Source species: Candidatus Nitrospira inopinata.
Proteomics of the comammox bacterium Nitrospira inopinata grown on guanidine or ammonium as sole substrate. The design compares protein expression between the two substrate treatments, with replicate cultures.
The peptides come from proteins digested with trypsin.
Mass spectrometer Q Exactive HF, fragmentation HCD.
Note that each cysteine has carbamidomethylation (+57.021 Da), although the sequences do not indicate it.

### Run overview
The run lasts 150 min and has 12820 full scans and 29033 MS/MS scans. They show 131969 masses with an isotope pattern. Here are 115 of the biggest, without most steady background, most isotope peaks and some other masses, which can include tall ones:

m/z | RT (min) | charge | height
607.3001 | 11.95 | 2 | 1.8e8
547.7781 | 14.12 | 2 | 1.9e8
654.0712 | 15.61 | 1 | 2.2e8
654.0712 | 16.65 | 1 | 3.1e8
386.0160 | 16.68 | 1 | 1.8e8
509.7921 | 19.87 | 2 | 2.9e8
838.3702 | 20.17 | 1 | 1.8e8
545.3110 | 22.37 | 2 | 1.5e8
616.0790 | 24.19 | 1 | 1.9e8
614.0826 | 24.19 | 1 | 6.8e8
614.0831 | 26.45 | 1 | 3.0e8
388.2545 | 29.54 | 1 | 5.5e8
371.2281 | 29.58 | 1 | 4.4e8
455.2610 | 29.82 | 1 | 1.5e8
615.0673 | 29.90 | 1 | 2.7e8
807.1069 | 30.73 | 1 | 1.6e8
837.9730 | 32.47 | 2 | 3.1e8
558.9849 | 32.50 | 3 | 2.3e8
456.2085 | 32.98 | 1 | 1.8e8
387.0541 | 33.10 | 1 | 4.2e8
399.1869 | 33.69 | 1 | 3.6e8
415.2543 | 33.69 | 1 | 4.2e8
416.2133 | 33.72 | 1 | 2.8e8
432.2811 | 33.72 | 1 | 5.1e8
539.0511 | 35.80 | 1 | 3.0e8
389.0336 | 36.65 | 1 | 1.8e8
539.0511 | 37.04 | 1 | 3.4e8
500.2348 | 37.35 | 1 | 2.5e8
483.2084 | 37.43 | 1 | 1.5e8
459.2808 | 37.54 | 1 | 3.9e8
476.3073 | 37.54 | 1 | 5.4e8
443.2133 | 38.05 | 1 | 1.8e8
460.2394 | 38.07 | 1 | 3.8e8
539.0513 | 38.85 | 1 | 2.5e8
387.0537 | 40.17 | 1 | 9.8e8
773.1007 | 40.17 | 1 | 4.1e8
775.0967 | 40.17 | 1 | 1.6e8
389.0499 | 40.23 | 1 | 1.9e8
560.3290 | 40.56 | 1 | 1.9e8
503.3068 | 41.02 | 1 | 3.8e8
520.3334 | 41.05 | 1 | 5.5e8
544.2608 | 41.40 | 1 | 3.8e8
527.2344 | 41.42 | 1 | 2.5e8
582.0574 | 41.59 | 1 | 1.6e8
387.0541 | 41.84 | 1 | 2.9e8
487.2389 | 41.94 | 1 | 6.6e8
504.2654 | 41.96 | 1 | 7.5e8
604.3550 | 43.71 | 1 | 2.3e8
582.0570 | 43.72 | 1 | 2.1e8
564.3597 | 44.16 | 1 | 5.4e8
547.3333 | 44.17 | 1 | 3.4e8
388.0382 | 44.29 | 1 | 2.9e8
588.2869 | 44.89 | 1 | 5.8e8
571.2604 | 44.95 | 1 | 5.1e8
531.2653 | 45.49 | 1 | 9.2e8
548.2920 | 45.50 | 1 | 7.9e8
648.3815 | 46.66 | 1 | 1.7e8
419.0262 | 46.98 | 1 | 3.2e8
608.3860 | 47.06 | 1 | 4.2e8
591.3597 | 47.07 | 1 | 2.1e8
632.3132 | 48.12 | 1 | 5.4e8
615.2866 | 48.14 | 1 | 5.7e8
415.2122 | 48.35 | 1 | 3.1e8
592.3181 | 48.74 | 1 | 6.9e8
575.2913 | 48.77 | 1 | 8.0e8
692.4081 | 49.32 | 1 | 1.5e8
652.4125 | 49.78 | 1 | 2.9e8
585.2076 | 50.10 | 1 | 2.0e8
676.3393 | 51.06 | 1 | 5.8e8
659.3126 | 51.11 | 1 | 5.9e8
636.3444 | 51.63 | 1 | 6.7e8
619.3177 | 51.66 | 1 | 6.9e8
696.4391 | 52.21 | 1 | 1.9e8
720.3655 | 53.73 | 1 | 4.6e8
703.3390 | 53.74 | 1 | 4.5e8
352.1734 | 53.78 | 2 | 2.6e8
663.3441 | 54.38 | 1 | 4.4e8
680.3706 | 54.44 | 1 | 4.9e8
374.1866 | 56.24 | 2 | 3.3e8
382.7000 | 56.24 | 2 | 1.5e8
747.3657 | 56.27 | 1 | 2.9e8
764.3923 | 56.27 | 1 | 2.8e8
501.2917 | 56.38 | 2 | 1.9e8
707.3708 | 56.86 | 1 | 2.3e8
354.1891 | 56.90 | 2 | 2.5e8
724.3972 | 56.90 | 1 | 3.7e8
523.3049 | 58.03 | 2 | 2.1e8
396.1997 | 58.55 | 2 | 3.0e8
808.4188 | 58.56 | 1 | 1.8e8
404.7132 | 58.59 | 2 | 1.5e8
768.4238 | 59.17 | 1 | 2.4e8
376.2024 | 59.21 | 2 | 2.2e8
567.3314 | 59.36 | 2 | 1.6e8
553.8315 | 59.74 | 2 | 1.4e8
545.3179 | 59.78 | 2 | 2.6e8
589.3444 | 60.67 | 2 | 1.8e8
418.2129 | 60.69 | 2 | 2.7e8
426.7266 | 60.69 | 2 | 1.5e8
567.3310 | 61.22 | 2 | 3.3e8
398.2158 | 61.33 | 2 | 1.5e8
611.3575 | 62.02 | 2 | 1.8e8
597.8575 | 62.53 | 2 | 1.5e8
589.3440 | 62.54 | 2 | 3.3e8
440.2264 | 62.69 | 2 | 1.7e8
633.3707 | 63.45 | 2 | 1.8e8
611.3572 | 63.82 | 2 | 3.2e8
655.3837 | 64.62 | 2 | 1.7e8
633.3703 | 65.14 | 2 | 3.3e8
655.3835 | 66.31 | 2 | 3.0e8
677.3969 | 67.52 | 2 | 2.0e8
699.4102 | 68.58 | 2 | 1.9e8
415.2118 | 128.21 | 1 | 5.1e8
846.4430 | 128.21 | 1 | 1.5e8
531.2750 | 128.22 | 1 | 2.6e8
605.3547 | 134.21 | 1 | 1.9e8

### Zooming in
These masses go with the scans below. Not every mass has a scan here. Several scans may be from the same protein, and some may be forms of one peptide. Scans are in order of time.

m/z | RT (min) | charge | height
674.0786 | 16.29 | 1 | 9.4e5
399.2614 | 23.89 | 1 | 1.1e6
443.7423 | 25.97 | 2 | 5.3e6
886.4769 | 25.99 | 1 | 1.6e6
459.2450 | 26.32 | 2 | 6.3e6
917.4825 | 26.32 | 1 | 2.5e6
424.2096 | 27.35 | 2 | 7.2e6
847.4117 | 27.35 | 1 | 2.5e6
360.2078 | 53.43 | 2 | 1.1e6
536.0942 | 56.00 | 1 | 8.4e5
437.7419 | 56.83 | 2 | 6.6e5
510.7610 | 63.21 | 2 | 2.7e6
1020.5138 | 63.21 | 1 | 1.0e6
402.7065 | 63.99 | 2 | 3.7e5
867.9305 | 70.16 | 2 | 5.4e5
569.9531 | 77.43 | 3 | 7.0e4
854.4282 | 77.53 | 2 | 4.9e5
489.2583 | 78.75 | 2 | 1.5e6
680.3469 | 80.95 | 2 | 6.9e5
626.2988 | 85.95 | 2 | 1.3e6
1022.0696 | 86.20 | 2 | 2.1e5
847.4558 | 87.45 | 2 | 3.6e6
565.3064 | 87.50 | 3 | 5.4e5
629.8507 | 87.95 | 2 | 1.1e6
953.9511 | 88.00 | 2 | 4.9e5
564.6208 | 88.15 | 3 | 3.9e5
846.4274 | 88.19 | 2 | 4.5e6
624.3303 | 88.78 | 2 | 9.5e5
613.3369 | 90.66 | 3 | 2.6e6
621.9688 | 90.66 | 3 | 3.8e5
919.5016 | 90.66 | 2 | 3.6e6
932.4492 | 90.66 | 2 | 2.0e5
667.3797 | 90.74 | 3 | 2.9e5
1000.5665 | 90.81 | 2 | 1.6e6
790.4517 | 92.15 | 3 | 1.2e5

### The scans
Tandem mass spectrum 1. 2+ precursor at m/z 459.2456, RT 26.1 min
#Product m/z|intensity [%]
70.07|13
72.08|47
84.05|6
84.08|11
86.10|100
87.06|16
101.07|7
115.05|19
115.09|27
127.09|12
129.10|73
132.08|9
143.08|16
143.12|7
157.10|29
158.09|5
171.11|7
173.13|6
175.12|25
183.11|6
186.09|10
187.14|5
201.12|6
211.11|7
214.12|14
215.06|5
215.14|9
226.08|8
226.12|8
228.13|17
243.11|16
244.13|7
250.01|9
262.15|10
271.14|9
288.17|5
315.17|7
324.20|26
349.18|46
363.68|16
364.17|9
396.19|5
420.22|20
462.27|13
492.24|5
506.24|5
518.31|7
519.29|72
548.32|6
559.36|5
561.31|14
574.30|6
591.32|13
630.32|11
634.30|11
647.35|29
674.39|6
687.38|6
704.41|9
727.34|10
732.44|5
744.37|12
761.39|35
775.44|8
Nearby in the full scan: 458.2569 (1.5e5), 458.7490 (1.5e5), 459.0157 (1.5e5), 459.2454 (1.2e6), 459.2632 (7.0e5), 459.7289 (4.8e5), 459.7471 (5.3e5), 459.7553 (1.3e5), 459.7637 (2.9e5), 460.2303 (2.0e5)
Matches:
* (+43.01)-LNQGLSSR [probable]
Protein: Outer membrane protein OprM (oprM, A0A0S4KS28, Candidatus Nitrospira)
Ions assigned:
84.05	imm. Q-17
86.10	imm. L/I
87.06	imm. N
101.07	imm. Q
129.10	a1
143.12	internal GL-28
157.10	b1
158.09	y1-17
171.11	internal GL
173.13	internal LS-28
175.12	y1
183.11	internal LS-18
186.09	internal QG
201.12	internal LS
243.11	internal NQ
262.15	y2
271.14	b2
315.17	y6-18^2
349.18	y3
462.27	y4
519.29	y5
630.32	y6-17
647.35	y6
744.37	y7-17
761.39	y7

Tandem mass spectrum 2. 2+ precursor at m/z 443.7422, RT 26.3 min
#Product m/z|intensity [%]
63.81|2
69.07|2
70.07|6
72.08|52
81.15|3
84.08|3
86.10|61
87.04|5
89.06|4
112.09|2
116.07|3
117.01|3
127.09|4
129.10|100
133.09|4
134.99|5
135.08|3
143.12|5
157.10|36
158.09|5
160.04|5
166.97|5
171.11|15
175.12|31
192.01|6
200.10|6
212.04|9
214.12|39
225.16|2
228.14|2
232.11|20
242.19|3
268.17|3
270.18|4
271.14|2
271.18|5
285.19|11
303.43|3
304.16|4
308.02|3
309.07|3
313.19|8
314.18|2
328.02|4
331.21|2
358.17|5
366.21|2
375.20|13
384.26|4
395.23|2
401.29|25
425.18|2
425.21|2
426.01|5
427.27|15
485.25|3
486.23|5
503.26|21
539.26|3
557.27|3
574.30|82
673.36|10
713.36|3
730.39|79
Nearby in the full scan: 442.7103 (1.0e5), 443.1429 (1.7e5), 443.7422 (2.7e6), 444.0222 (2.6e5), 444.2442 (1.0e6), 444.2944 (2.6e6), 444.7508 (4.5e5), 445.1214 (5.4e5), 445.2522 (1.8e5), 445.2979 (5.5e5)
Matches:
* (+43.01)-IGVAQAER [probable]
Protein: Outer membrane protein OprM (oprM, A0A0S4KS28, Candidatus Nitrospira)
Ions assigned:
72.08	imm. V
86.10	imm. L/I
112.09	imm. R-17
129.10	a1
143.12	internal VA-28
157.10	b1
158.09	y1-17
171.11	internal VA
175.12	y1
200.10	internal AQ
214.12	b2
228.14	internal GVA
271.14	internal AQA
285.19	a3
304.16	y2
313.19	b3
358.17	y3-17
366.21	b4-18
375.20	y3
485.25	y4-18
486.23	y4-17
503.26	y4
557.27	y5-17
574.30	y5
673.36	y6
713.36	y7-17
730.39	y7

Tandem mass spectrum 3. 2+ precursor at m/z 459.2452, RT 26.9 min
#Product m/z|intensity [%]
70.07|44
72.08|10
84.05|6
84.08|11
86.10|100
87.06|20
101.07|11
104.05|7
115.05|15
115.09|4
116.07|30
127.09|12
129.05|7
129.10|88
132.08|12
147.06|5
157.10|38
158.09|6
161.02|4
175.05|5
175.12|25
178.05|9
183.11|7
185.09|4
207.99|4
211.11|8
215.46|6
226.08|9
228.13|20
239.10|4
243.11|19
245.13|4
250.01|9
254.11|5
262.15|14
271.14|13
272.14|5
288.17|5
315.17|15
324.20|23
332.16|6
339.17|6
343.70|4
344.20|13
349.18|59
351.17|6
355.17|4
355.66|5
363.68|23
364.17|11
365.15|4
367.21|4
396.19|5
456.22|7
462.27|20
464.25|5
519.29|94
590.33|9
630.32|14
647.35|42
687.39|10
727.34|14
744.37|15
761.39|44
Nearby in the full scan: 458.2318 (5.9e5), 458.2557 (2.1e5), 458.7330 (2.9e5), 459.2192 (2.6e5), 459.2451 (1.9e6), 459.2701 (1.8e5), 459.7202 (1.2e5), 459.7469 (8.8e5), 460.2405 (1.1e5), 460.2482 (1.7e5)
Same precursor as scan 1. Recurring here: that scan's b2, y1, y2, y3, y4, y5, y6 and y7.
Matches:
* (+43.01)-LNQGLSSR [probable]
Protein: Outer membrane protein OprM (oprM, A0A0S4KS28, Candidatus Nitrospira)
Ions assigned:
84.05	imm. Q-17
86.10	imm. L/I
87.06	imm. N
101.07	imm. Q
129.10	a1
157.10	b1
158.09	y1-17
175.12	y1
243.11	internal NQ
245.13	y2-17
254.11	b2-17
262.15	y2
271.14	b2
315.17	y6-18^2
332.16	y3-17
349.18	y3
456.22	b4
462.27	y4
519.29	y5
630.32	y6-17
647.35	y6
744.37	y7-17
761.39	y7

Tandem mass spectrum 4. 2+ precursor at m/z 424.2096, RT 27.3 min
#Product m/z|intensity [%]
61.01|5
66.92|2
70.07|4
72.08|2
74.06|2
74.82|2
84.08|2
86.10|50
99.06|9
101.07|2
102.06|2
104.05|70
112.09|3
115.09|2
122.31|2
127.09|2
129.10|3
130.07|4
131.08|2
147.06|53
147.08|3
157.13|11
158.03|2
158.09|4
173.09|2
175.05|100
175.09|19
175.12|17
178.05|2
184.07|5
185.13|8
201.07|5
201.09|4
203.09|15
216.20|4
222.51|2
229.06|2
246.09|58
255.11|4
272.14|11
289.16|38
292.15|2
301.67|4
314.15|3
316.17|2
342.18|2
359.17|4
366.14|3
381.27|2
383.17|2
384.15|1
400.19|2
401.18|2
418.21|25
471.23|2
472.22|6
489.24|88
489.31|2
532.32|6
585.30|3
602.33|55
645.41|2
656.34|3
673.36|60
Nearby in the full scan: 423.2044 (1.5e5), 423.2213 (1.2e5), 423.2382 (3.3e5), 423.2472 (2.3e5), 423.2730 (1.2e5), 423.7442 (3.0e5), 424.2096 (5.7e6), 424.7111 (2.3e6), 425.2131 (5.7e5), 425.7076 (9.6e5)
Matches:
* (+43.01)-MALAENR [probable]
Protein: Outer membrane protein OprM (oprM, A0A0S4KS28, Candidatus Nitrospira)
Ions assigned:
86.10	imm. L/I
102.06	imm. E
104.05	imm. M
112.09	imm. R-17
147.06	a1
157.13	internal AL-28
158.09	y1-17
173.09	internal AE-28
175.05	b1
175.12	y1
185.13	internal AL
201.09	internal AE
246.09	b2
272.14	y2-17
289.16	y2
301.67	y5^2
359.17	b3
400.19	y3-18
401.18	y3-17
418.21	y3
471.23	y4-18
472.22	y4-17
489.24	y4
585.30	y5-17
602.33	y5
656.34	y6-17
673.36	y6

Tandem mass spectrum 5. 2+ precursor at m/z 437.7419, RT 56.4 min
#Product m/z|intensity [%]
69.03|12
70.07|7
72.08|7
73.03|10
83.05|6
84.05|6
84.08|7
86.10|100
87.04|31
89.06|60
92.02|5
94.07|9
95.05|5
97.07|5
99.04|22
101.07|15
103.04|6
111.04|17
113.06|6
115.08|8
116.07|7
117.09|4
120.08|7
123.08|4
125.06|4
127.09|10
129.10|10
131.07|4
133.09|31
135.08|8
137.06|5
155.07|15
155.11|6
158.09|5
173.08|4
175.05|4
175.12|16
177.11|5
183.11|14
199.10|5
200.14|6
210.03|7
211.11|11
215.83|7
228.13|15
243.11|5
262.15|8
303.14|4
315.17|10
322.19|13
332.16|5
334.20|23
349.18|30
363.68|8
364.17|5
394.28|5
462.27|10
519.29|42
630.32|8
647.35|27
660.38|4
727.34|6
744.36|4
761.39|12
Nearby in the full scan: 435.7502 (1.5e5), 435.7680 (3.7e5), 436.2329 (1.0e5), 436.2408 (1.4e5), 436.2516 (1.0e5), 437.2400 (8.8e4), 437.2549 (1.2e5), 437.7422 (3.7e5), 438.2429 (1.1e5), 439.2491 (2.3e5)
Relative to scan 3, this peptide measures about 43.01 Da lighter. Recurring here: scan 3's y1, y2, y3, y4, y5, y6 and y7. Shifted by that mass: scan 3's b2 to 228.13.
Matches:
* LNQGLSSR [secure]
Protein: Outer membrane protein OprM (oprM, A0A0S4KS28, Candidatus Nitrospira)
Ions assigned:
84.05	imm. Q-17
86.10	imm. L/I
101.07	imm. Q
158.09	y1-17
175.12	y1
200.14	a2
211.11	b2-17
228.13	b2
262.15	y2
315.17	y6-18^2
332.16	y3-17
349.18	y3
462.27	y4
519.29	y5
630.32	y6-17
647.35	y6
744.36	y7-17
761.39	y7

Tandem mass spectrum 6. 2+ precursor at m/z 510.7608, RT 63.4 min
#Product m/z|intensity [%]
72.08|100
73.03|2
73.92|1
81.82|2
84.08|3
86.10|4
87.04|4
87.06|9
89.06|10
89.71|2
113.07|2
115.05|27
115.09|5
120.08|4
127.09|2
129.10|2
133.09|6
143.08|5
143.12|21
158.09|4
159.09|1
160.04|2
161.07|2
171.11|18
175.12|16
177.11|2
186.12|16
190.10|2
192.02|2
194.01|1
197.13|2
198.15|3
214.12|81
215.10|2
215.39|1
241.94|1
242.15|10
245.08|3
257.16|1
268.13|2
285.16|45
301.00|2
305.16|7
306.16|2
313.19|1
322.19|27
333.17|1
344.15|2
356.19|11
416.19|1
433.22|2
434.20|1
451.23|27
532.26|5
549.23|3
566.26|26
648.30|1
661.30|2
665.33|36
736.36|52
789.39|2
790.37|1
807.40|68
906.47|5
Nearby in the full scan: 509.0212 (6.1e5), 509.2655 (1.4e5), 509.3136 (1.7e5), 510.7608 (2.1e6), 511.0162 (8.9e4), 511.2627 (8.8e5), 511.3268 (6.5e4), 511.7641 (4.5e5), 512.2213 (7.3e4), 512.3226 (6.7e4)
Matches:
* (+43.01)-AVAAVDEFR [probable]
Protein: Outer membrane protein OprM (oprM, A0A0S4KS28, Candidatus Nitrospira)
Ions assigned:
72.08	imm. V
87.06	a1
115.05	b1
115.09	internal AA-28
120.08	imm. F
143.08	internal AA
143.12	internal VA-28
158.09	y1-17
171.11	internal VA
175.12	y1
186.12	a2
214.12	b2
215.10	internal VD
242.15	internal VAA
245.08	internal DE
257.16	a3
285.16	b3
305.16	y2-17
322.19	y2
333.17	y5^2
344.15	internal VDE
356.19	b4
433.22	y3-18
434.20	y3-17
451.23	y3
549.23	y4-17
566.26	y4
648.30	y5-17
665.33	y5
736.36	y6
789.39	y7-18
790.37	y7-17
807.40	y7
906.47	y8

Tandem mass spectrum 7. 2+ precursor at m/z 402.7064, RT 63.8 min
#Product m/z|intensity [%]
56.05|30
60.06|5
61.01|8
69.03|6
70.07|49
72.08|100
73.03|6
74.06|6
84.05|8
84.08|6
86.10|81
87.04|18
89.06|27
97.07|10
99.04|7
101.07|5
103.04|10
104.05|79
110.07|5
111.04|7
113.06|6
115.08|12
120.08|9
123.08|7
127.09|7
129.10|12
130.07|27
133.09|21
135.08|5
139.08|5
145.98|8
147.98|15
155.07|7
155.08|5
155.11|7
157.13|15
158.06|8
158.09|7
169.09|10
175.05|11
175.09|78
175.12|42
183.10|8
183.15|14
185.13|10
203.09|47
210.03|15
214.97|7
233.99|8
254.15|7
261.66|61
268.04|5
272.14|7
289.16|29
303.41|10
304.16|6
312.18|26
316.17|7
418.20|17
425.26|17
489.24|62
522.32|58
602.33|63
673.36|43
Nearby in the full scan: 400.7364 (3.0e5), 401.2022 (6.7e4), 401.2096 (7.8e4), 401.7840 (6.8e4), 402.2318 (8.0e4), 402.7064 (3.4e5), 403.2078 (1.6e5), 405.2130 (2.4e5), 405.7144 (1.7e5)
Relative to scan 4, this peptide measures about 43.01 Da lighter. Recurring here: scan 4's y1, y2, y3, y4, y5 and y6. Shifted by that mass: that scan's b2 to 203.09, b3 to 316.17.
Matches:
* MALAENR [secure]
Protein: Outer membrane protein OprM (oprM, A0A0S4KS28, Candidatus Nitrospira)
Ions assigned:
84.05	imm. E-18
86.10	imm. L/I
104.05	imm. M
157.13	internal AL-28
158.09	y1-17
175.09	a2
175.12	y1
185.13	internal AL
203.09	b2
272.14	y2-17
289.16	y2
316.17	b3
418.20	y3
489.24	y4
602.33	y5
673.36	y6

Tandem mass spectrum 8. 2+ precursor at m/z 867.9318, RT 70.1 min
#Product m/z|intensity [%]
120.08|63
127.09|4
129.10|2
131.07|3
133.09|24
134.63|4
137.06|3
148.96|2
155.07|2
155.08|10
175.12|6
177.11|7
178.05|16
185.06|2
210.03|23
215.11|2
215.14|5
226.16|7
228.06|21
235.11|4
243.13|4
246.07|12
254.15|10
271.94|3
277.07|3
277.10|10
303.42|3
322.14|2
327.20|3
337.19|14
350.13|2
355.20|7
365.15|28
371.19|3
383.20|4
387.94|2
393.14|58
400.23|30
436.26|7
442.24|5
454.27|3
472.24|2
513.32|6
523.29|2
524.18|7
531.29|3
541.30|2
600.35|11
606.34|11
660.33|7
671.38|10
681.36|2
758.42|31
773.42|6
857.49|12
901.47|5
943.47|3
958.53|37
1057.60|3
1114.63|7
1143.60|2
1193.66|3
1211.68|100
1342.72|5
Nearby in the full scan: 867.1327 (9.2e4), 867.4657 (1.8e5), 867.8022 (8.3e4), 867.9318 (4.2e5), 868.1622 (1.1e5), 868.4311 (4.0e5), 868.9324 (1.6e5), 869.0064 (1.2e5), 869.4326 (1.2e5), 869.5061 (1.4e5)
Matches:
* (+43.01)-SDFMPGVTVSASLPAGR [probable]
Protein: Outer membrane protein OprM (oprM, A0A0S4KS28, Candidatus Nitrospira)
Ions assigned:
120.08	imm. F
127.09	internal PG-28
155.08	internal PG
175.12	y1
215.11	y2-17
228.06	b2-18
246.07	b2
254.15	internal PGV
355.20	internal PGVT
365.15	a3
383.20	y4-17
393.14	b3
400.23	y4
454.27	internal PGVTV
513.32	y5
524.18	b4
541.30	internal PGVTVS
600.35	y6
606.34	y13^2
671.38	y7
758.42	y8
857.49	y9
958.53	y10
1057.60	y11
1114.63	y12
1193.66	y13-18
1211.68	y13
1342.72	y14

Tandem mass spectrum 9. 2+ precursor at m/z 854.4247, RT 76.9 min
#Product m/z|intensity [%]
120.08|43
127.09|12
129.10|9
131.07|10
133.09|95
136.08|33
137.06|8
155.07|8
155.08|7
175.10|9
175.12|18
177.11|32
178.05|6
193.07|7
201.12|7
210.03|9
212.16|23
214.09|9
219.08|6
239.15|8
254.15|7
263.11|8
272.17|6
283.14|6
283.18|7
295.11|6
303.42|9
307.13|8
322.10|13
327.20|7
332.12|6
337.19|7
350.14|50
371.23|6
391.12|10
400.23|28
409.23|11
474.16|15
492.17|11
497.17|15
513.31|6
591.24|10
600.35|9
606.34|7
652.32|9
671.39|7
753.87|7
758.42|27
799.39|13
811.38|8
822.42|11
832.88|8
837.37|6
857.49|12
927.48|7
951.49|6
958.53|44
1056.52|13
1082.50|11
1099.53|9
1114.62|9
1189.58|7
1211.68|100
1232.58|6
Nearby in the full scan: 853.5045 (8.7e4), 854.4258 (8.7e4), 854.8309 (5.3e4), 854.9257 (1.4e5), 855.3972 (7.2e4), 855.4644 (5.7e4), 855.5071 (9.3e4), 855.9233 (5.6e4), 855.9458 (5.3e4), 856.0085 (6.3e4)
Against scan 8, the neutral mass is about 27.01 Da lighter. Shared peaks include scan 8's y6, y7, y8, y9, y10, y12, y13 and y13^2. Shifted by that mass: that scan's b4 to 497.17.
Matches:
* SDFM(+15.99)PGVTVSASLPAGR [secure]
Protein: Outer membrane protein OprM (oprM, A0A0S4KS28, Candidatus Nitrospira)
Ions assigned:
120.08	imm. F
127.09	internal PG-28
155.08	internal PG
175.12	y1
201.12	internal VT
254.15	internal PGV
295.11	internal FM(+15.99)
332.12	b3-18
350.14	b3
400.23	y4
497.17	b4
513.31	y5
600.35	y6
606.34	y13^2
671.39	y7
758.42	y8
822.42	precursor-64^2
857.49	y9
958.53	y10
1114.62	y12
1211.68	y13

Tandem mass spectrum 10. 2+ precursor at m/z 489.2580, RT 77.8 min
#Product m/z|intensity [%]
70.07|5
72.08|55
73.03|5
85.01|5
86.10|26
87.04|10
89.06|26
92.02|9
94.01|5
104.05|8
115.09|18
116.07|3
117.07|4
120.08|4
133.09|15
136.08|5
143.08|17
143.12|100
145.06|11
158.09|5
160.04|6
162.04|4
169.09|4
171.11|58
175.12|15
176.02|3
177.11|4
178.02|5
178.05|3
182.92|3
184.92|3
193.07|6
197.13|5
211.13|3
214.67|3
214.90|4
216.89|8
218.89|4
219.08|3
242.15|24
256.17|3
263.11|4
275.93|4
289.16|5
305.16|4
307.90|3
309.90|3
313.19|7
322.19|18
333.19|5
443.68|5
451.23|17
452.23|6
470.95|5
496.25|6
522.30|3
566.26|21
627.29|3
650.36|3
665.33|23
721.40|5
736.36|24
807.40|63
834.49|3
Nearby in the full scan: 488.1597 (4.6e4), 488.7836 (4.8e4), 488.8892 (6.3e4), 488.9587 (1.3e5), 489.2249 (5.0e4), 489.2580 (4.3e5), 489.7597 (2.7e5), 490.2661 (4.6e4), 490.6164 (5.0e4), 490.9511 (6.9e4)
Against scan 6, this peptide measures about 43.01 Da lighter. The peaks in common include that scan's y1, y2, y3, y4, y5, y6 and y7. Shifted by that mass: that scan's b2 to 171.11, b3 to 242.15, b4 to 313.19.
Matches:
* AVAAVDEFR [secure]
Protein: Outer membrane protein OprM (oprM, A0A0S4KS28, Candidatus Nitrospira)
Ions assigned:
72.08	imm. V
115.09	internal AA-28
120.08	imm. F
143.08	internal AA
143.12	a2
158.09	y1-17
171.11	b2
175.12	y1
242.15	b3
305.16	y2-17
313.19	b4
322.19	y2
451.23	y3
566.26	y4
665.33	y5
736.36	y6
807.40	y7

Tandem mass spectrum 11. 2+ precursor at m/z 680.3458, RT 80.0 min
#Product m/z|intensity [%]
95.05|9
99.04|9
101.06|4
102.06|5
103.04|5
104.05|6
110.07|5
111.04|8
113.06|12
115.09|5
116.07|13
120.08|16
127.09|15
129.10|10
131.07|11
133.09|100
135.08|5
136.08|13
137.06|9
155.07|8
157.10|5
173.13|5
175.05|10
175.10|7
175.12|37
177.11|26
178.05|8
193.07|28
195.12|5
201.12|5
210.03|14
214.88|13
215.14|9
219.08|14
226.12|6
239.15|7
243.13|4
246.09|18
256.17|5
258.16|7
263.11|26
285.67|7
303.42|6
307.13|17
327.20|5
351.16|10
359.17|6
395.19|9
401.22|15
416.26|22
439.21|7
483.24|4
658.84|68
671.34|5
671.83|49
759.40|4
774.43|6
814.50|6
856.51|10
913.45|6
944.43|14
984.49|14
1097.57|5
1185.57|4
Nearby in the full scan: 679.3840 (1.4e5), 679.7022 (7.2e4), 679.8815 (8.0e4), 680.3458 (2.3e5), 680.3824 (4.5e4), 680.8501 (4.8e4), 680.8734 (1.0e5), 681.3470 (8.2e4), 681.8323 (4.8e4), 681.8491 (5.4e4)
Compared with scan 4, this peptide measures about 512.27 Da heavier. The peaks in common include scan 4's b1, b2, b3 and y1.
Matches:
* (+43.01)-MALAENRDLQR [favoured]
Protein: Outer membrane protein OprM (oprM, A0A0S4KS28, Candidatus Nitrospira), if the peptide is right
Ions assigned:
102.06	imm. E
104.05	imm. M
175.05	b1
175.12	y1
246.09	b2
256.17	internal ALA
359.17	b3
401.22	y6^2
416.26	y3
671.34	precursor-18^2
671.83	precursor-17^2
913.45	y7-17
944.43	b8
984.49	y8-17
1097.57	y9-17
1185.57	b10

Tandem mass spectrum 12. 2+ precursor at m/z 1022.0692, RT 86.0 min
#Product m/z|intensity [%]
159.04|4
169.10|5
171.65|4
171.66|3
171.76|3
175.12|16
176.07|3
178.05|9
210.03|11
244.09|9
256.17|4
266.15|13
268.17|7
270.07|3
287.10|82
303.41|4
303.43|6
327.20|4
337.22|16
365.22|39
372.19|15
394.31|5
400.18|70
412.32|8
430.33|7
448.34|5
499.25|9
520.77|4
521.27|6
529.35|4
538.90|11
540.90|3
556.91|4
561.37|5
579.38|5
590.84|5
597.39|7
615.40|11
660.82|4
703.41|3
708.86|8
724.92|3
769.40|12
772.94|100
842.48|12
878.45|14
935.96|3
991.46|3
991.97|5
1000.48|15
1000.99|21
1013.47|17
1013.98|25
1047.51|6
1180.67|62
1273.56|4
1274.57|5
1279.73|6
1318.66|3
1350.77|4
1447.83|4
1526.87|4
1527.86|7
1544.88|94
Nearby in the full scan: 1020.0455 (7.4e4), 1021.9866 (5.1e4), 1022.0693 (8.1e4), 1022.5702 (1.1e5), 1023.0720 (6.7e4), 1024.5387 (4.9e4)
Matches:
* (+43.01)-DQLVPPAVPAGLPSELLQR [probable]
Protein: Outer membrane protein OprM (oprM, A0A0S4KS28, Candidatus Nitrospira)
Ions assigned:
159.04	b1
169.10	internal PA
175.12	y1
266.15	internal PPA
268.17	internal PAV
270.07	b2-17
287.10	b2
365.22	internal VPPA
372.19	a3
400.18	b3
499.25	b4
529.35	y4
590.84	y11^2
772.94	y15^2
842.48	y7
1180.67	y11
1279.73	y12
1350.77	y13
1447.83	y14
1526.87	y15-18
1527.86	y15-17
1544.88	y15

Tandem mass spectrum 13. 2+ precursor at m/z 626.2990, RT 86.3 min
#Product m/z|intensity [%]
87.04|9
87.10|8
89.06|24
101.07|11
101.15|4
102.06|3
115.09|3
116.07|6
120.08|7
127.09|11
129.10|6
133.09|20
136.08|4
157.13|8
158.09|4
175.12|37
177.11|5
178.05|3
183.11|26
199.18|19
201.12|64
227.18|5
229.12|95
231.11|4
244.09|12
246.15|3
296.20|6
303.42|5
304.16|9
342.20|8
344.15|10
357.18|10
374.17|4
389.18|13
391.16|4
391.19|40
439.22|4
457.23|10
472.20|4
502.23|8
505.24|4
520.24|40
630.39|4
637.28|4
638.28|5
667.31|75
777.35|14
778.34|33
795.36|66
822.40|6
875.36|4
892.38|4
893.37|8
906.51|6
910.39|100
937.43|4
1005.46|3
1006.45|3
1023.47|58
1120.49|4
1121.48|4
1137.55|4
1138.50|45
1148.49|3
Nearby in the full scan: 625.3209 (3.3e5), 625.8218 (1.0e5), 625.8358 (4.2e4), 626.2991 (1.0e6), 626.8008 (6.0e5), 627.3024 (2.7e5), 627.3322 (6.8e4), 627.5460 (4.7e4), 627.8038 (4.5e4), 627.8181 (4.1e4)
Matches:
* LDLDQFESER [secure]
Protein: Outer membrane protein OprM (oprM, A0A0S4KS28, Candidatus Nitrospira)
Ions assigned:
101.07	imm. Q
102.06	imm. E
120.08	imm. F
158.09	y1-17
175.12	y1
201.12	a2
229.12	b2
244.09	internal DQ
304.16	y2
342.20	b3
344.15	internal DLD
357.18	internal LDQ
374.17	y3-17
389.18	y6-18^2
391.16	internal DQF
391.19	y3
439.22	b4-18
457.23	b4
472.20	internal DLDQ
502.23	y4-18
520.24	y4
667.31	y5
777.35	y6-18
778.34	y6-17
795.36	y6
892.38	y7-18
893.37	y7-17
910.39	y7
1005.46	y8-18
1006.45	y8-17
1023.47	y8
1120.49	y9-18
1121.48	y9-17
1138.50	y9

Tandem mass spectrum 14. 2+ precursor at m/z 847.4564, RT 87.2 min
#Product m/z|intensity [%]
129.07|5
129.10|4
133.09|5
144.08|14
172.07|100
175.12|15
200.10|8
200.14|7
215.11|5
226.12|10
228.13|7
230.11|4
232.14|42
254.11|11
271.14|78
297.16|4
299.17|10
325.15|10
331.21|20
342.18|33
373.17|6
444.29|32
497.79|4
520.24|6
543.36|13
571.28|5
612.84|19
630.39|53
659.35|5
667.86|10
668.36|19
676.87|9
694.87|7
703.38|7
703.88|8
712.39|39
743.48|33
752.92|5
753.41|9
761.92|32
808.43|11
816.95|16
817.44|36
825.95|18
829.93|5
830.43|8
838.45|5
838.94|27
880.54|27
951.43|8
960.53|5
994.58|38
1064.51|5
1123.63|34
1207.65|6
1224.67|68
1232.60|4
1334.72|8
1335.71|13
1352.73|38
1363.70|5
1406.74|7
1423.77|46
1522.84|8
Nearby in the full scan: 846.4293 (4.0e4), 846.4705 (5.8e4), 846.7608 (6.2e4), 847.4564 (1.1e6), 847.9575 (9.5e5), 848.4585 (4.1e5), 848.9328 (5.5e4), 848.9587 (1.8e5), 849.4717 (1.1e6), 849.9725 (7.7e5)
Matches:
* (+43.01)-QVAQTENHLSVLVGR [probable]
Protein: Outer membrane protein OprM (oprM, A0A0S4KS28, Candidatus Nitrospira)
Ions assigned:
144.08	a1
172.07	b1
175.12	y1
200.10	internal AQ
215.11	y2-17
230.11	internal QT
232.14	y2
254.11	b2-17
271.14	b2
299.17	internal VAQ
325.15	b3-17
331.21	y3
342.18	b3
444.29	y4
497.79	y9^2
543.36	y5
571.28	b5
612.84	y11^2
630.39	y6
667.86	y12-18^2
668.36	y12-17^2
676.87	y12^2
703.38	y13-18^2
703.88	y13-17^2
712.39	y13^2
743.48	y7
752.92	y14-18^2
753.41	y14-17^2
761.92	y14^2
838.45	precursor-18^2
838.94	precursor-17^2
880.54	y8
951.43	b8
994.58	y9
1064.51	b9
1123.63	y10
1207.65	y11-17
1224.67	y11
1232.60	b11-18
1334.72	y12-18
1335.71	y12-17
1352.73	y12
1363.70	b12
1406.74	y13-17
1423.77	y13
1522.84	y14

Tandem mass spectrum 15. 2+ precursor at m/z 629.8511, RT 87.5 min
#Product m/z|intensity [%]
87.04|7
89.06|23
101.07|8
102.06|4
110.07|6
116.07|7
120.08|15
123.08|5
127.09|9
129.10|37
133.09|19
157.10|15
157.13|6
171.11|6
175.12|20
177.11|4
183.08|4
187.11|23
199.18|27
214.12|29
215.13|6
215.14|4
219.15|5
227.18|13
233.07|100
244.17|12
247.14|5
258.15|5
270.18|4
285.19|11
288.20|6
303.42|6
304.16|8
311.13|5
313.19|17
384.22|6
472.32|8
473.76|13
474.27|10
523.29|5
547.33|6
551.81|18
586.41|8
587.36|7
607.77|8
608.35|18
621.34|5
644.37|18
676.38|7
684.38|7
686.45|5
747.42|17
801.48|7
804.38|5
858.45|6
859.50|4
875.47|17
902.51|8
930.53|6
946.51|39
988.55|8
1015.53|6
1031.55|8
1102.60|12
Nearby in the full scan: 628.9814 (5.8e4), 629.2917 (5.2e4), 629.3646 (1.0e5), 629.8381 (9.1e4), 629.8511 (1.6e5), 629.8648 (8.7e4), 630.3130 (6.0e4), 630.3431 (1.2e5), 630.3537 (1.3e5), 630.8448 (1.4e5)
Compared with scan 2, this peptide measures about 372.22 Da heavier. Recurring here: scan 2's b1, b2 and b3. Moved by the same mass: scan 2's y1 to 547.33 (y4 here), y2 to 676.38 (y5 here), y3 to 747.42 (y6 here), y4 to 875.47 (y7 here), y5 to 946.51 (y8 here).
Matches:
* (+43.01)-IGVAQAERFPK [probable]
Protein: Outer membrane protein OprM (oprM, A0A0S4KS28, Candidatus Nitrospira)
Ions assigned:
101.07	imm. Q
102.06	imm. E
120.08	imm. F
129.10	a1
157.10	b1
214.12	b2
244.17	y2
285.19	a3
313.19	b3
384.22	b4
473.76	y8^2
523.29	y9^2
547.33	y4
551.81	y10^2
621.34	precursor-17^2
676.38	y5
747.42	y6
858.45	y7-17
875.47	y7
946.51	y8
1015.53	b9
1102.60	y10

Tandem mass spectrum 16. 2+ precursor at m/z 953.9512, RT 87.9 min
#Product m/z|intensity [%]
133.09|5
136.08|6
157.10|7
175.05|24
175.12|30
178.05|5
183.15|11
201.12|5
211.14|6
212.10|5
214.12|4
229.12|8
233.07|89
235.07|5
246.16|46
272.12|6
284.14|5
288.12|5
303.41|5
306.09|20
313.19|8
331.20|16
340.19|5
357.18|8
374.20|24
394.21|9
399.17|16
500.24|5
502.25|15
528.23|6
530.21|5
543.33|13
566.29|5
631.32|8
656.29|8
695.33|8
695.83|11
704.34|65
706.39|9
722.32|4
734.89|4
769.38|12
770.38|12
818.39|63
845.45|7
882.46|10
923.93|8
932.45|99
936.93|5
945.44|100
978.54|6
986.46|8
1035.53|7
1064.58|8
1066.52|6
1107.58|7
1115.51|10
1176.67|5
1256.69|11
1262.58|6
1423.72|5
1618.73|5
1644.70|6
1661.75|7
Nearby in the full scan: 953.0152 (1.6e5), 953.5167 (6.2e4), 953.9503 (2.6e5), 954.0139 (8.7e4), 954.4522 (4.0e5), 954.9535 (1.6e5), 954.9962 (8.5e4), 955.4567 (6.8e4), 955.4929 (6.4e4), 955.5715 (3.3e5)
Matches:
* (+43.01)-LDLDQFESERANAEAR [outside chance]
Protein: Outer membrane protein OprM (oprM, A0A0S4KS28, Candidatus Nitrospira), if the peptide is right
Ions assigned:
157.10	b1
175.12	y1
201.12	internal DL-28
229.12	internal DL
246.16	y2
272.12	b2
357.18	internal LDQ
500.24	b4
502.25	y9^2
631.32	y6
695.33	y12-18^2
695.83	y12-17^2
704.34	y12^2
722.32	b12-18^2
818.39	y14^2
945.44	precursor-17^2
986.46	y9-17
1115.51	y10-17
1262.58	y11-17
1618.73	y14-17
1644.70	b14-17
1661.75	b14

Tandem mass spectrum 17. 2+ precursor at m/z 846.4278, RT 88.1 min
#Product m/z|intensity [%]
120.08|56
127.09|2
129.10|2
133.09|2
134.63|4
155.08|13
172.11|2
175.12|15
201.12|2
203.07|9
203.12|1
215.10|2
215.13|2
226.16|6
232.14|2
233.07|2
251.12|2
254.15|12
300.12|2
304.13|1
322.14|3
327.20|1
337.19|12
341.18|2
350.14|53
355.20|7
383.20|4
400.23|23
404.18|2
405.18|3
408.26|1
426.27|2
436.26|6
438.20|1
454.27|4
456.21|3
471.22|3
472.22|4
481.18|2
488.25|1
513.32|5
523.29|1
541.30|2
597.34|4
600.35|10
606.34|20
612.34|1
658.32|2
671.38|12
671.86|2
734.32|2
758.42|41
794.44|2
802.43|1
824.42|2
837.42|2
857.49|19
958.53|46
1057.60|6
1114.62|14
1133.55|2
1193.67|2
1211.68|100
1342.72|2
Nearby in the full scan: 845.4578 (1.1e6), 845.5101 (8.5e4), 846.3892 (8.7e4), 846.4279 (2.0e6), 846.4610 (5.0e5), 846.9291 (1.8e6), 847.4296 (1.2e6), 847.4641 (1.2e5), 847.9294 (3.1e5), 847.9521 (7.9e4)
Relative to scan 9, the neutral mass is about 15.99 Da lighter. Shared peaks include scan 9's y6, y7, y8, y9, y10, y12, y13 and y13^2. Shifted by that mass: scan 9's b4 to 481.18.
Matches:
* SDFMPGVTVSASLPAGR [secure]
Protein: Outer membrane protein OprM (oprM, A0A0S4KS28, Candidatus Nitrospira)
Ions assigned:
120.08	imm. F
127.09	internal PG-28
155.08	internal PG
175.12	y1
201.12	internal VT
203.07	b2
232.14	y2
254.15	internal PGV
322.14	a3
350.14	b3
355.20	internal PGVT
383.20	y4-17
400.23	y4
454.27	internal PGVTV
481.18	b4
513.32	y5
541.30	internal PGVTVS
597.34	y13-18^2
600.35	y6
606.34	y13^2
671.38	y7
671.86	y14^2
734.32	b7
758.42	y8
837.42	precursor-18^2
857.49	y9
958.53	y10
1057.60	y11
1114.62	y12
1193.67	y13-18
1211.68	y13
1342.72	y14

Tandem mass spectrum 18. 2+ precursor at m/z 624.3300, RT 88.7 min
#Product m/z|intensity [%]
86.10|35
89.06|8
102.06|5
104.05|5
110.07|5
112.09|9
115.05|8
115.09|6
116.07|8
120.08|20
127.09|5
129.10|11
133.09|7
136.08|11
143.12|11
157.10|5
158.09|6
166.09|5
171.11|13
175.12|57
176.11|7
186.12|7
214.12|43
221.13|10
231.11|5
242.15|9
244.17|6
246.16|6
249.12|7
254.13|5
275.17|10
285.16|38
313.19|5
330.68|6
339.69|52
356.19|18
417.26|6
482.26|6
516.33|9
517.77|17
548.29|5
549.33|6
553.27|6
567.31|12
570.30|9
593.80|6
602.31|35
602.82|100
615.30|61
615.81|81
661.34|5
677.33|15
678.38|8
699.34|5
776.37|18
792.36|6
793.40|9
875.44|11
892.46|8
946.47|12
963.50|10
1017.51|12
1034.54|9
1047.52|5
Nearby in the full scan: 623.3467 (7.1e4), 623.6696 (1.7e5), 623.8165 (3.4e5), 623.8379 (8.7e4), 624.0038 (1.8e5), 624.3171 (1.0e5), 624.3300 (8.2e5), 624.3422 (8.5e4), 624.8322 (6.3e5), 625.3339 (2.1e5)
Compared with scan 6, this peptide measures about 227.14 Da heavier. Recurring here: that scan's b1, b2, b3, b4 and y1. Moved by the same mass: scan 6's y2 to 549.33 (y4 here), y4 to 793.40 (y6 here), y5 to 892.46 (y7 here), y6 to 963.50 (y8 here), y7 to 1034.54 (y9 here).
Matches:
* (+43.01)-AVAAVDEFRAR [probable]
Protein: Outer membrane protein OprM (oprM, A0A0S4KS28, Candidatus Nitrospira)
Ions assigned:
102.06	imm. E
112.09	imm. R-17
115.05	b1
120.08	imm. F
143.12	internal VA-28
158.09	y1-17
171.11	internal VA
175.12	y1
186.12	a2
214.12	b2
242.15	internal VAA
246.16	y2
285.16	b3
330.68	y5-18^2
339.69	y5^2
356.19	b4
482.26	y8^2
517.77	y9^2
549.33	y4
567.31	y10^2
615.81	precursor-17^2
661.34	y5-17
776.37	y6-17
793.40	y6
875.44	y7-17
892.46	y7
946.47	y8-17
963.50	y8
1017.51	y9-17
1034.54	y9

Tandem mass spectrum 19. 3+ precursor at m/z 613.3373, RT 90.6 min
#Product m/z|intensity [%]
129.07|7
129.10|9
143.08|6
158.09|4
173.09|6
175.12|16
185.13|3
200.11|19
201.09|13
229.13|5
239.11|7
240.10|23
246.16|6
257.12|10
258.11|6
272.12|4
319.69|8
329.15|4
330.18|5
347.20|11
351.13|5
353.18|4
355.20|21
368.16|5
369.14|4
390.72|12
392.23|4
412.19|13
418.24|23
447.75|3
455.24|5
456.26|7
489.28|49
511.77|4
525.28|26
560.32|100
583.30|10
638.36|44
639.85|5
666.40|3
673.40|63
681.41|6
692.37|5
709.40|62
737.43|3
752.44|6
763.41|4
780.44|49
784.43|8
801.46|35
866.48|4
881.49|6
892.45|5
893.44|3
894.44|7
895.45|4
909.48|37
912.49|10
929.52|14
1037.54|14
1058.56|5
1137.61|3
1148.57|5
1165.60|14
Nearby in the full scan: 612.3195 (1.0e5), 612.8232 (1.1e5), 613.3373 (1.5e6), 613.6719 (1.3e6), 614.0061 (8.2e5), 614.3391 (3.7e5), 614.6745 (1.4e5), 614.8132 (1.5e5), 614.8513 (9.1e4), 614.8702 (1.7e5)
Matches:
* (+43.01)-RPDLLAAEQQLAAATAR [probable]
Protein: Outer membrane protein OprM (oprM, A0A0S4KS28, Candidatus Nitrospira)
Ions assigned:
143.08	internal AA
158.09	y1-17
173.09	internal AT
175.12	y1
185.13	internal LA
200.11	b1
201.09	internal AE
229.13	y2-17
240.10	internal EQ-18
246.16	y2
257.12	internal QQ
258.11	internal EQ
272.12	internal AAE
319.69	b5^2
329.15	internal AEQ
330.18	y3-17
347.20	y3
355.20	b6^2
390.72	b7^2
392.23	y8-18^2
412.19	b3
418.24	y4
455.24	b8^2
456.26	y9-18^2
489.28	y5
525.28	b4
560.32	y6
583.30	b10^2
638.36	b5
639.85	b11^2
673.40	y7
681.41	a6
692.37	b6-17
709.40	b6
752.44	a7
763.41	b7-17
780.44	b7
784.43	y8-17
801.46	y8
881.49	a8
892.45	b8-17
909.48	b8
912.49	y9-17
929.52	y9
1037.54	b9
1058.56	y10
1137.61	a10
1148.57	b10-17
1165.60	b10

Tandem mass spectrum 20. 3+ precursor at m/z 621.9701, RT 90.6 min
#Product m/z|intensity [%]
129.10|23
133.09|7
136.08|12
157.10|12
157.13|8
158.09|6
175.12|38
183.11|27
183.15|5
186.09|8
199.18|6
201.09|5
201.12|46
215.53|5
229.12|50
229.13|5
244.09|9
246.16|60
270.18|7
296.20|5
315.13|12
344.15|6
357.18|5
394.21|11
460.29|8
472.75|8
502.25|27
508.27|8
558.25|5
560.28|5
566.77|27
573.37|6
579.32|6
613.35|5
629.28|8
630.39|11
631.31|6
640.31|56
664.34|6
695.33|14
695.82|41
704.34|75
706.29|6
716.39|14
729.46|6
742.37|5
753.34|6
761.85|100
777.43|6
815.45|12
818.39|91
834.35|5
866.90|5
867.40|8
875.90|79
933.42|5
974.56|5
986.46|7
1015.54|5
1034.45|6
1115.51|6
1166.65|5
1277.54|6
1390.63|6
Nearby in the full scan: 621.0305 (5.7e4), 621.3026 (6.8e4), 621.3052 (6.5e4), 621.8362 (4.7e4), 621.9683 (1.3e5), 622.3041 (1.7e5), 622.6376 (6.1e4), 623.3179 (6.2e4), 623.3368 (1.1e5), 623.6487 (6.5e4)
Matches:
* LDLDQFESERANAEAR [secure]
Protein: Outer membrane protein OprM (oprM, A0A0S4KS28, Candidatus Nitrospira)
Ions assigned:
158.09	y1-17
175.12	y1
186.09	internal AN
201.09	internal AE
201.12	a2
229.12	b2
229.13	y2-17
244.09	internal DQ
246.16	y2
315.13	internal NAE
344.15	internal DLD
357.18	internal LDQ
394.21	y7^2
502.25	y9^2
560.28	y5
566.77	y10^2
631.31	y6
640.31	y11^2
695.33	y12-18^2
695.82	y12-17^2
704.34	y12^2
753.34	y13-17^2
761.85	y13^2
818.39	y14^2
866.90	y15-18^2
867.40	y15-17^2
875.90	y15^2
986.46	y9-17
1115.51	y10-17
1390.63	y12-17

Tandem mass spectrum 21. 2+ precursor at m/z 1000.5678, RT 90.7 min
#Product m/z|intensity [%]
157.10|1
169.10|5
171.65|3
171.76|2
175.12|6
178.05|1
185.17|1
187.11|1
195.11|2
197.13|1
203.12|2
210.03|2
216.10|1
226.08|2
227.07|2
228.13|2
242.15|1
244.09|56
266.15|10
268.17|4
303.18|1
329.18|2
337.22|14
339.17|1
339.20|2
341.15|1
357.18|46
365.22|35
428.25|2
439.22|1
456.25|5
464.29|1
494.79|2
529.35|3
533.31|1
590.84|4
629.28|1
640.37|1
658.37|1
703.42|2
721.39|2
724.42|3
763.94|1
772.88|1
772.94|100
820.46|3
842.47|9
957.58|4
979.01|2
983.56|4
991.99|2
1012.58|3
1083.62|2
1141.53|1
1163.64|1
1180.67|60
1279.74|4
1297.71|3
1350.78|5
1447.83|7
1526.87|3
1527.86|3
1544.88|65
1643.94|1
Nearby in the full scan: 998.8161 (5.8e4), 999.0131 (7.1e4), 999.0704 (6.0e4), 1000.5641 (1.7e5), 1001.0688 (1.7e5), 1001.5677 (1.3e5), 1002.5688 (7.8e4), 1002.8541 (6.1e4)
Against scan 12, the neutral mass is about 43.00 Da lighter. Shared peaks include that scan's y7, y11, y11^2, y12, y13, y14, y15 and y15^2. Moved by the same mass: scan 12's b2 to 244.09, b3 to 357.18, b4 to 456.25.
Matches:
* DQLVPPAVPAGLPSELLQR [secure]
Protein: Outer membrane protein OprM (oprM, A0A0S4KS28, Candidatus Nitrospira)
Ions assigned:
169.10	internal PA
175.12	y1
195.11	internal PP
197.13	internal VP
216.10	a2
226.08	b2-18
227.07	b2-17
242.15	internal QL
244.09	b2
266.15	internal PPA
268.17	internal PAV
303.18	y2
329.18	a3
339.17	b3-18
339.20	internal AVPA
357.18	b3
365.22	internal VPPA
428.25	a4
439.22	b4-17
456.25	b4
529.35	y4
533.31	y10-18^2
590.84	y11^2
640.37	y12^2
721.39	b7
724.42	y14^2
763.94	y15-18^2
772.94	y15^2
820.46	b8
842.47	y7
1012.58	y9
1083.62	y10
1163.64	y11-17
1180.67	y11
1279.74	y12
1350.78	y13
1447.83	y14
1526.87	y15-18
1527.86	y15-17
1544.88	y15
1643.94	y16

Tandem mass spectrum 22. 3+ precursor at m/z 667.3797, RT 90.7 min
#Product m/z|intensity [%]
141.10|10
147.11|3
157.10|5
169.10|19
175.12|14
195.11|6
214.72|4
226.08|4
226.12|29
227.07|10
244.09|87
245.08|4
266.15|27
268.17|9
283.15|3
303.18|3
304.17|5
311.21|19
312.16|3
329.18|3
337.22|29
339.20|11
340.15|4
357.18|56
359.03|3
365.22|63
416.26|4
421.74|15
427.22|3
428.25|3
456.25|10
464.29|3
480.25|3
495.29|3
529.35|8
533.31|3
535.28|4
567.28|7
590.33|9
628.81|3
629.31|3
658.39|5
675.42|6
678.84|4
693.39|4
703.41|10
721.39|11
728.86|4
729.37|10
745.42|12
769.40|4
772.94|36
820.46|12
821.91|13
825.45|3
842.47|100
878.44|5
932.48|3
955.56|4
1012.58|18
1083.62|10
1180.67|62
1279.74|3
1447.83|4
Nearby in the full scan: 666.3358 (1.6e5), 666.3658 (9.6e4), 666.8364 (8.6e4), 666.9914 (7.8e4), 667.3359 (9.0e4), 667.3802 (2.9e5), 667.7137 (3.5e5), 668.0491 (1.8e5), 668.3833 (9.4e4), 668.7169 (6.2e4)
The same neutral mass as scan 21, in a different charge state and at about the same time. The peaks in common include scan 21's y4, y7, y9, y10, y11, y12, y14 and y15^2.
Matches:
* DQLVPPAVPAGLPSELLQR [secure]
Protein: Outer membrane protein OprM (oprM, A0A0S4KS28, Candidatus Nitrospira)
Ions assigned:
141.10	internal PA-28
169.10	internal PA
175.12	y1
195.11	internal PP
226.08	b2-18
226.12	internal PAG
227.07	b2-17
244.09	b2
266.15	internal PPA
268.17	internal PAV
303.18	y2
329.18	a3
339.20	internal AVPA
340.15	b3-17
357.18	b3
365.22	internal VPPA
416.26	y3
421.74	y7^2
427.22	internal LPSE
428.25	a4
456.25	b4
529.35	y4
533.31	y10-18^2
658.39	y5
693.39	a7
721.39	b7
745.42	y6
772.94	y15^2
820.46	b8
825.45	y7-17
842.47	y7
955.56	y8
1012.58	y9
1083.62	y10
1180.67	y11
1279.74	y12
1447.83	y14

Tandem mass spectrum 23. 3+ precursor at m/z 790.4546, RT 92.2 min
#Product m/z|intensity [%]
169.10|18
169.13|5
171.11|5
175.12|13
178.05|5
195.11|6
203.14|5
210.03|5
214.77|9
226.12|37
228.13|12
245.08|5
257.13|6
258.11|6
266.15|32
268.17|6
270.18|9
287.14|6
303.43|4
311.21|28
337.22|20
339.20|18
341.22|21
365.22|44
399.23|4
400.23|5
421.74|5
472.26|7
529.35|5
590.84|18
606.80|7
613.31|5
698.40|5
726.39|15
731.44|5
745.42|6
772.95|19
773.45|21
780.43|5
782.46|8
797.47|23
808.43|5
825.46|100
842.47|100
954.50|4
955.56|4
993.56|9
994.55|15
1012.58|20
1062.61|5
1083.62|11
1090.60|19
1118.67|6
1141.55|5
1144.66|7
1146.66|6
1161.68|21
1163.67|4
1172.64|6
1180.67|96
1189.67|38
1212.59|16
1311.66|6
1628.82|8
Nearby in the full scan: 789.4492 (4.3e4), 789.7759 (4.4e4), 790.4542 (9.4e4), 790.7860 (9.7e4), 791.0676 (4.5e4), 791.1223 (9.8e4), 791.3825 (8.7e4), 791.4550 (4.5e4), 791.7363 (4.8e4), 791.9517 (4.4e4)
Matches:
* (+43.01)-GLRDQLVPPAVPAGLPSELLQR [outside chance]
Protein: Outer membrane protein OprM (oprM, A0A0S4KS28, Candidatus Nitrospira), if the peptide is right
Ions assigned:
169.10	internal PA
171.11	internal AV
175.12	y1
195.11	internal PP
226.12	internal PAG
266.15	internal PPA
268.17	internal PAV
339.20	internal AVPA
341.22	internal QLV
365.22	internal VPPA
421.74	y7^2
529.35	y4
590.84	y11^2
613.31	b5
698.40	a6
726.39	b6
745.42	y6
772.95	y15^2
773.45	y15^2+i
797.47	a7
808.43	b7-17
825.46	b7
842.47	y7
955.56	y8
1012.58	y9
1062.61	a10
1083.62	y10
1090.60	b10
1161.68	a11
1172.64	b11-17
1180.67	y11
1189.67	b11

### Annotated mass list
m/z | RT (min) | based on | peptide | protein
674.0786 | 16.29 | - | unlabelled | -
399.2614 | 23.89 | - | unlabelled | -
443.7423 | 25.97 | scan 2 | (+43.01)-IGVAQAER | oprM
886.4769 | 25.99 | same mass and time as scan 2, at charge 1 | (+43.01)-IGVAQAER | oprM
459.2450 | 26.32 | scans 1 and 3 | (+43.01)-LNQGLSSR | oprM
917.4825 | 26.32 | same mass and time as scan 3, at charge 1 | (+43.01)-LNQGLSSR | oprM
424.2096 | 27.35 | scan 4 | (+43.01)-MALAENR | oprM
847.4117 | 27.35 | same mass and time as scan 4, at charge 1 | (+43.01)-MALAENR | oprM
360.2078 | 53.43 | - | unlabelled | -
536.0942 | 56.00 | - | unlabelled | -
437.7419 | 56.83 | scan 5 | LNQGLSSR | oprM
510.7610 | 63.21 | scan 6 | (+43.01)-AVAAVDEFR | oprM
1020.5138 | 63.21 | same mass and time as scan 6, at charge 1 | (+43.01)-AVAAVDEFR | oprM
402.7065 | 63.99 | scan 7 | MALAENR | oprM
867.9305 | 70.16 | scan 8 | (+43.01)-SDFMPGVTVSASLPAGR | oprM
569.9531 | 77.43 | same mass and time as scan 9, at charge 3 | SDFM(+15.99)PGVTVSASLPAGR | oprM
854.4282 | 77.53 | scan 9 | SDFM(+15.99)PGVTVSASLPAGR | oprM
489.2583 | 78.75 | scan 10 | AVAAVDEFR | oprM
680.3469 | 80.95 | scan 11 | (+43.01)-MALAENRDLQR (uncertain) | oprM, if the peptide is right
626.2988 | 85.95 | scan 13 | LDLDQFESER | oprM
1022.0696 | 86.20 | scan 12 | (+43.01)-DQLVPPAVPAGLPSELLQR | oprM
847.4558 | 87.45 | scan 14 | (+43.01)-QVAQTENHLSVLVGR | oprM
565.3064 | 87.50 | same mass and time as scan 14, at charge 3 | (+43.01)-QVAQTENHLSVLVGR | oprM
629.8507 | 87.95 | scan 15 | (+43.01)-IGVAQAERFPK | oprM
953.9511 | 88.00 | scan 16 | (+43.01)-LDLDQFESERANAEAR (only a guess) | oprM, if the peptide is right
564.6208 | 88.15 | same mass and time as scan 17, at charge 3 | SDFMPGVTVSASLPAGR | oprM
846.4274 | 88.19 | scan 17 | SDFMPGVTVSASLPAGR | oprM
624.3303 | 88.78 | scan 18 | (+43.01)-AVAAVDEFRAR | oprM
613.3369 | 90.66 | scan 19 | (+43.01)-RPDLLAAEQQLAAATAR | oprM
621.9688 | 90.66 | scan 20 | LDLDQFESERANAEAR | oprM
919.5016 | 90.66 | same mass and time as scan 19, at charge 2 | (+43.01)-RPDLLAAEQQLAAATAR | oprM
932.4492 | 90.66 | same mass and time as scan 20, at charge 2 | LDLDQFESERANAEAR | oprM
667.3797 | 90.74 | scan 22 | DQLVPPAVPAGLPSELLQR | oprM
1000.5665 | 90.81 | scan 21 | DQLVPPAVPAGLPSELLQR | oprM
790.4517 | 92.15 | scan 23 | (+43.01)-GLRDQLVPPAVPAGLPSELLQR (only a guess) | oprM, if the peptide is right

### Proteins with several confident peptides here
- Scans 1, 2, 3, 4, 5, 6, 7, 8, 9, 10, 12, 13, 14, 15, 17, 18, 19, 20, 21 and 22: 12 peptides of Outer membrane protein OprM (oprM, A0A0S4KS28, Candidatus Nitrospira). These scans cover residues 65-71, 76-86, 92-108, 203-226, 233-247 and 260-306 of its 472 residues. Scans 11, 16 and 23 may belong here too.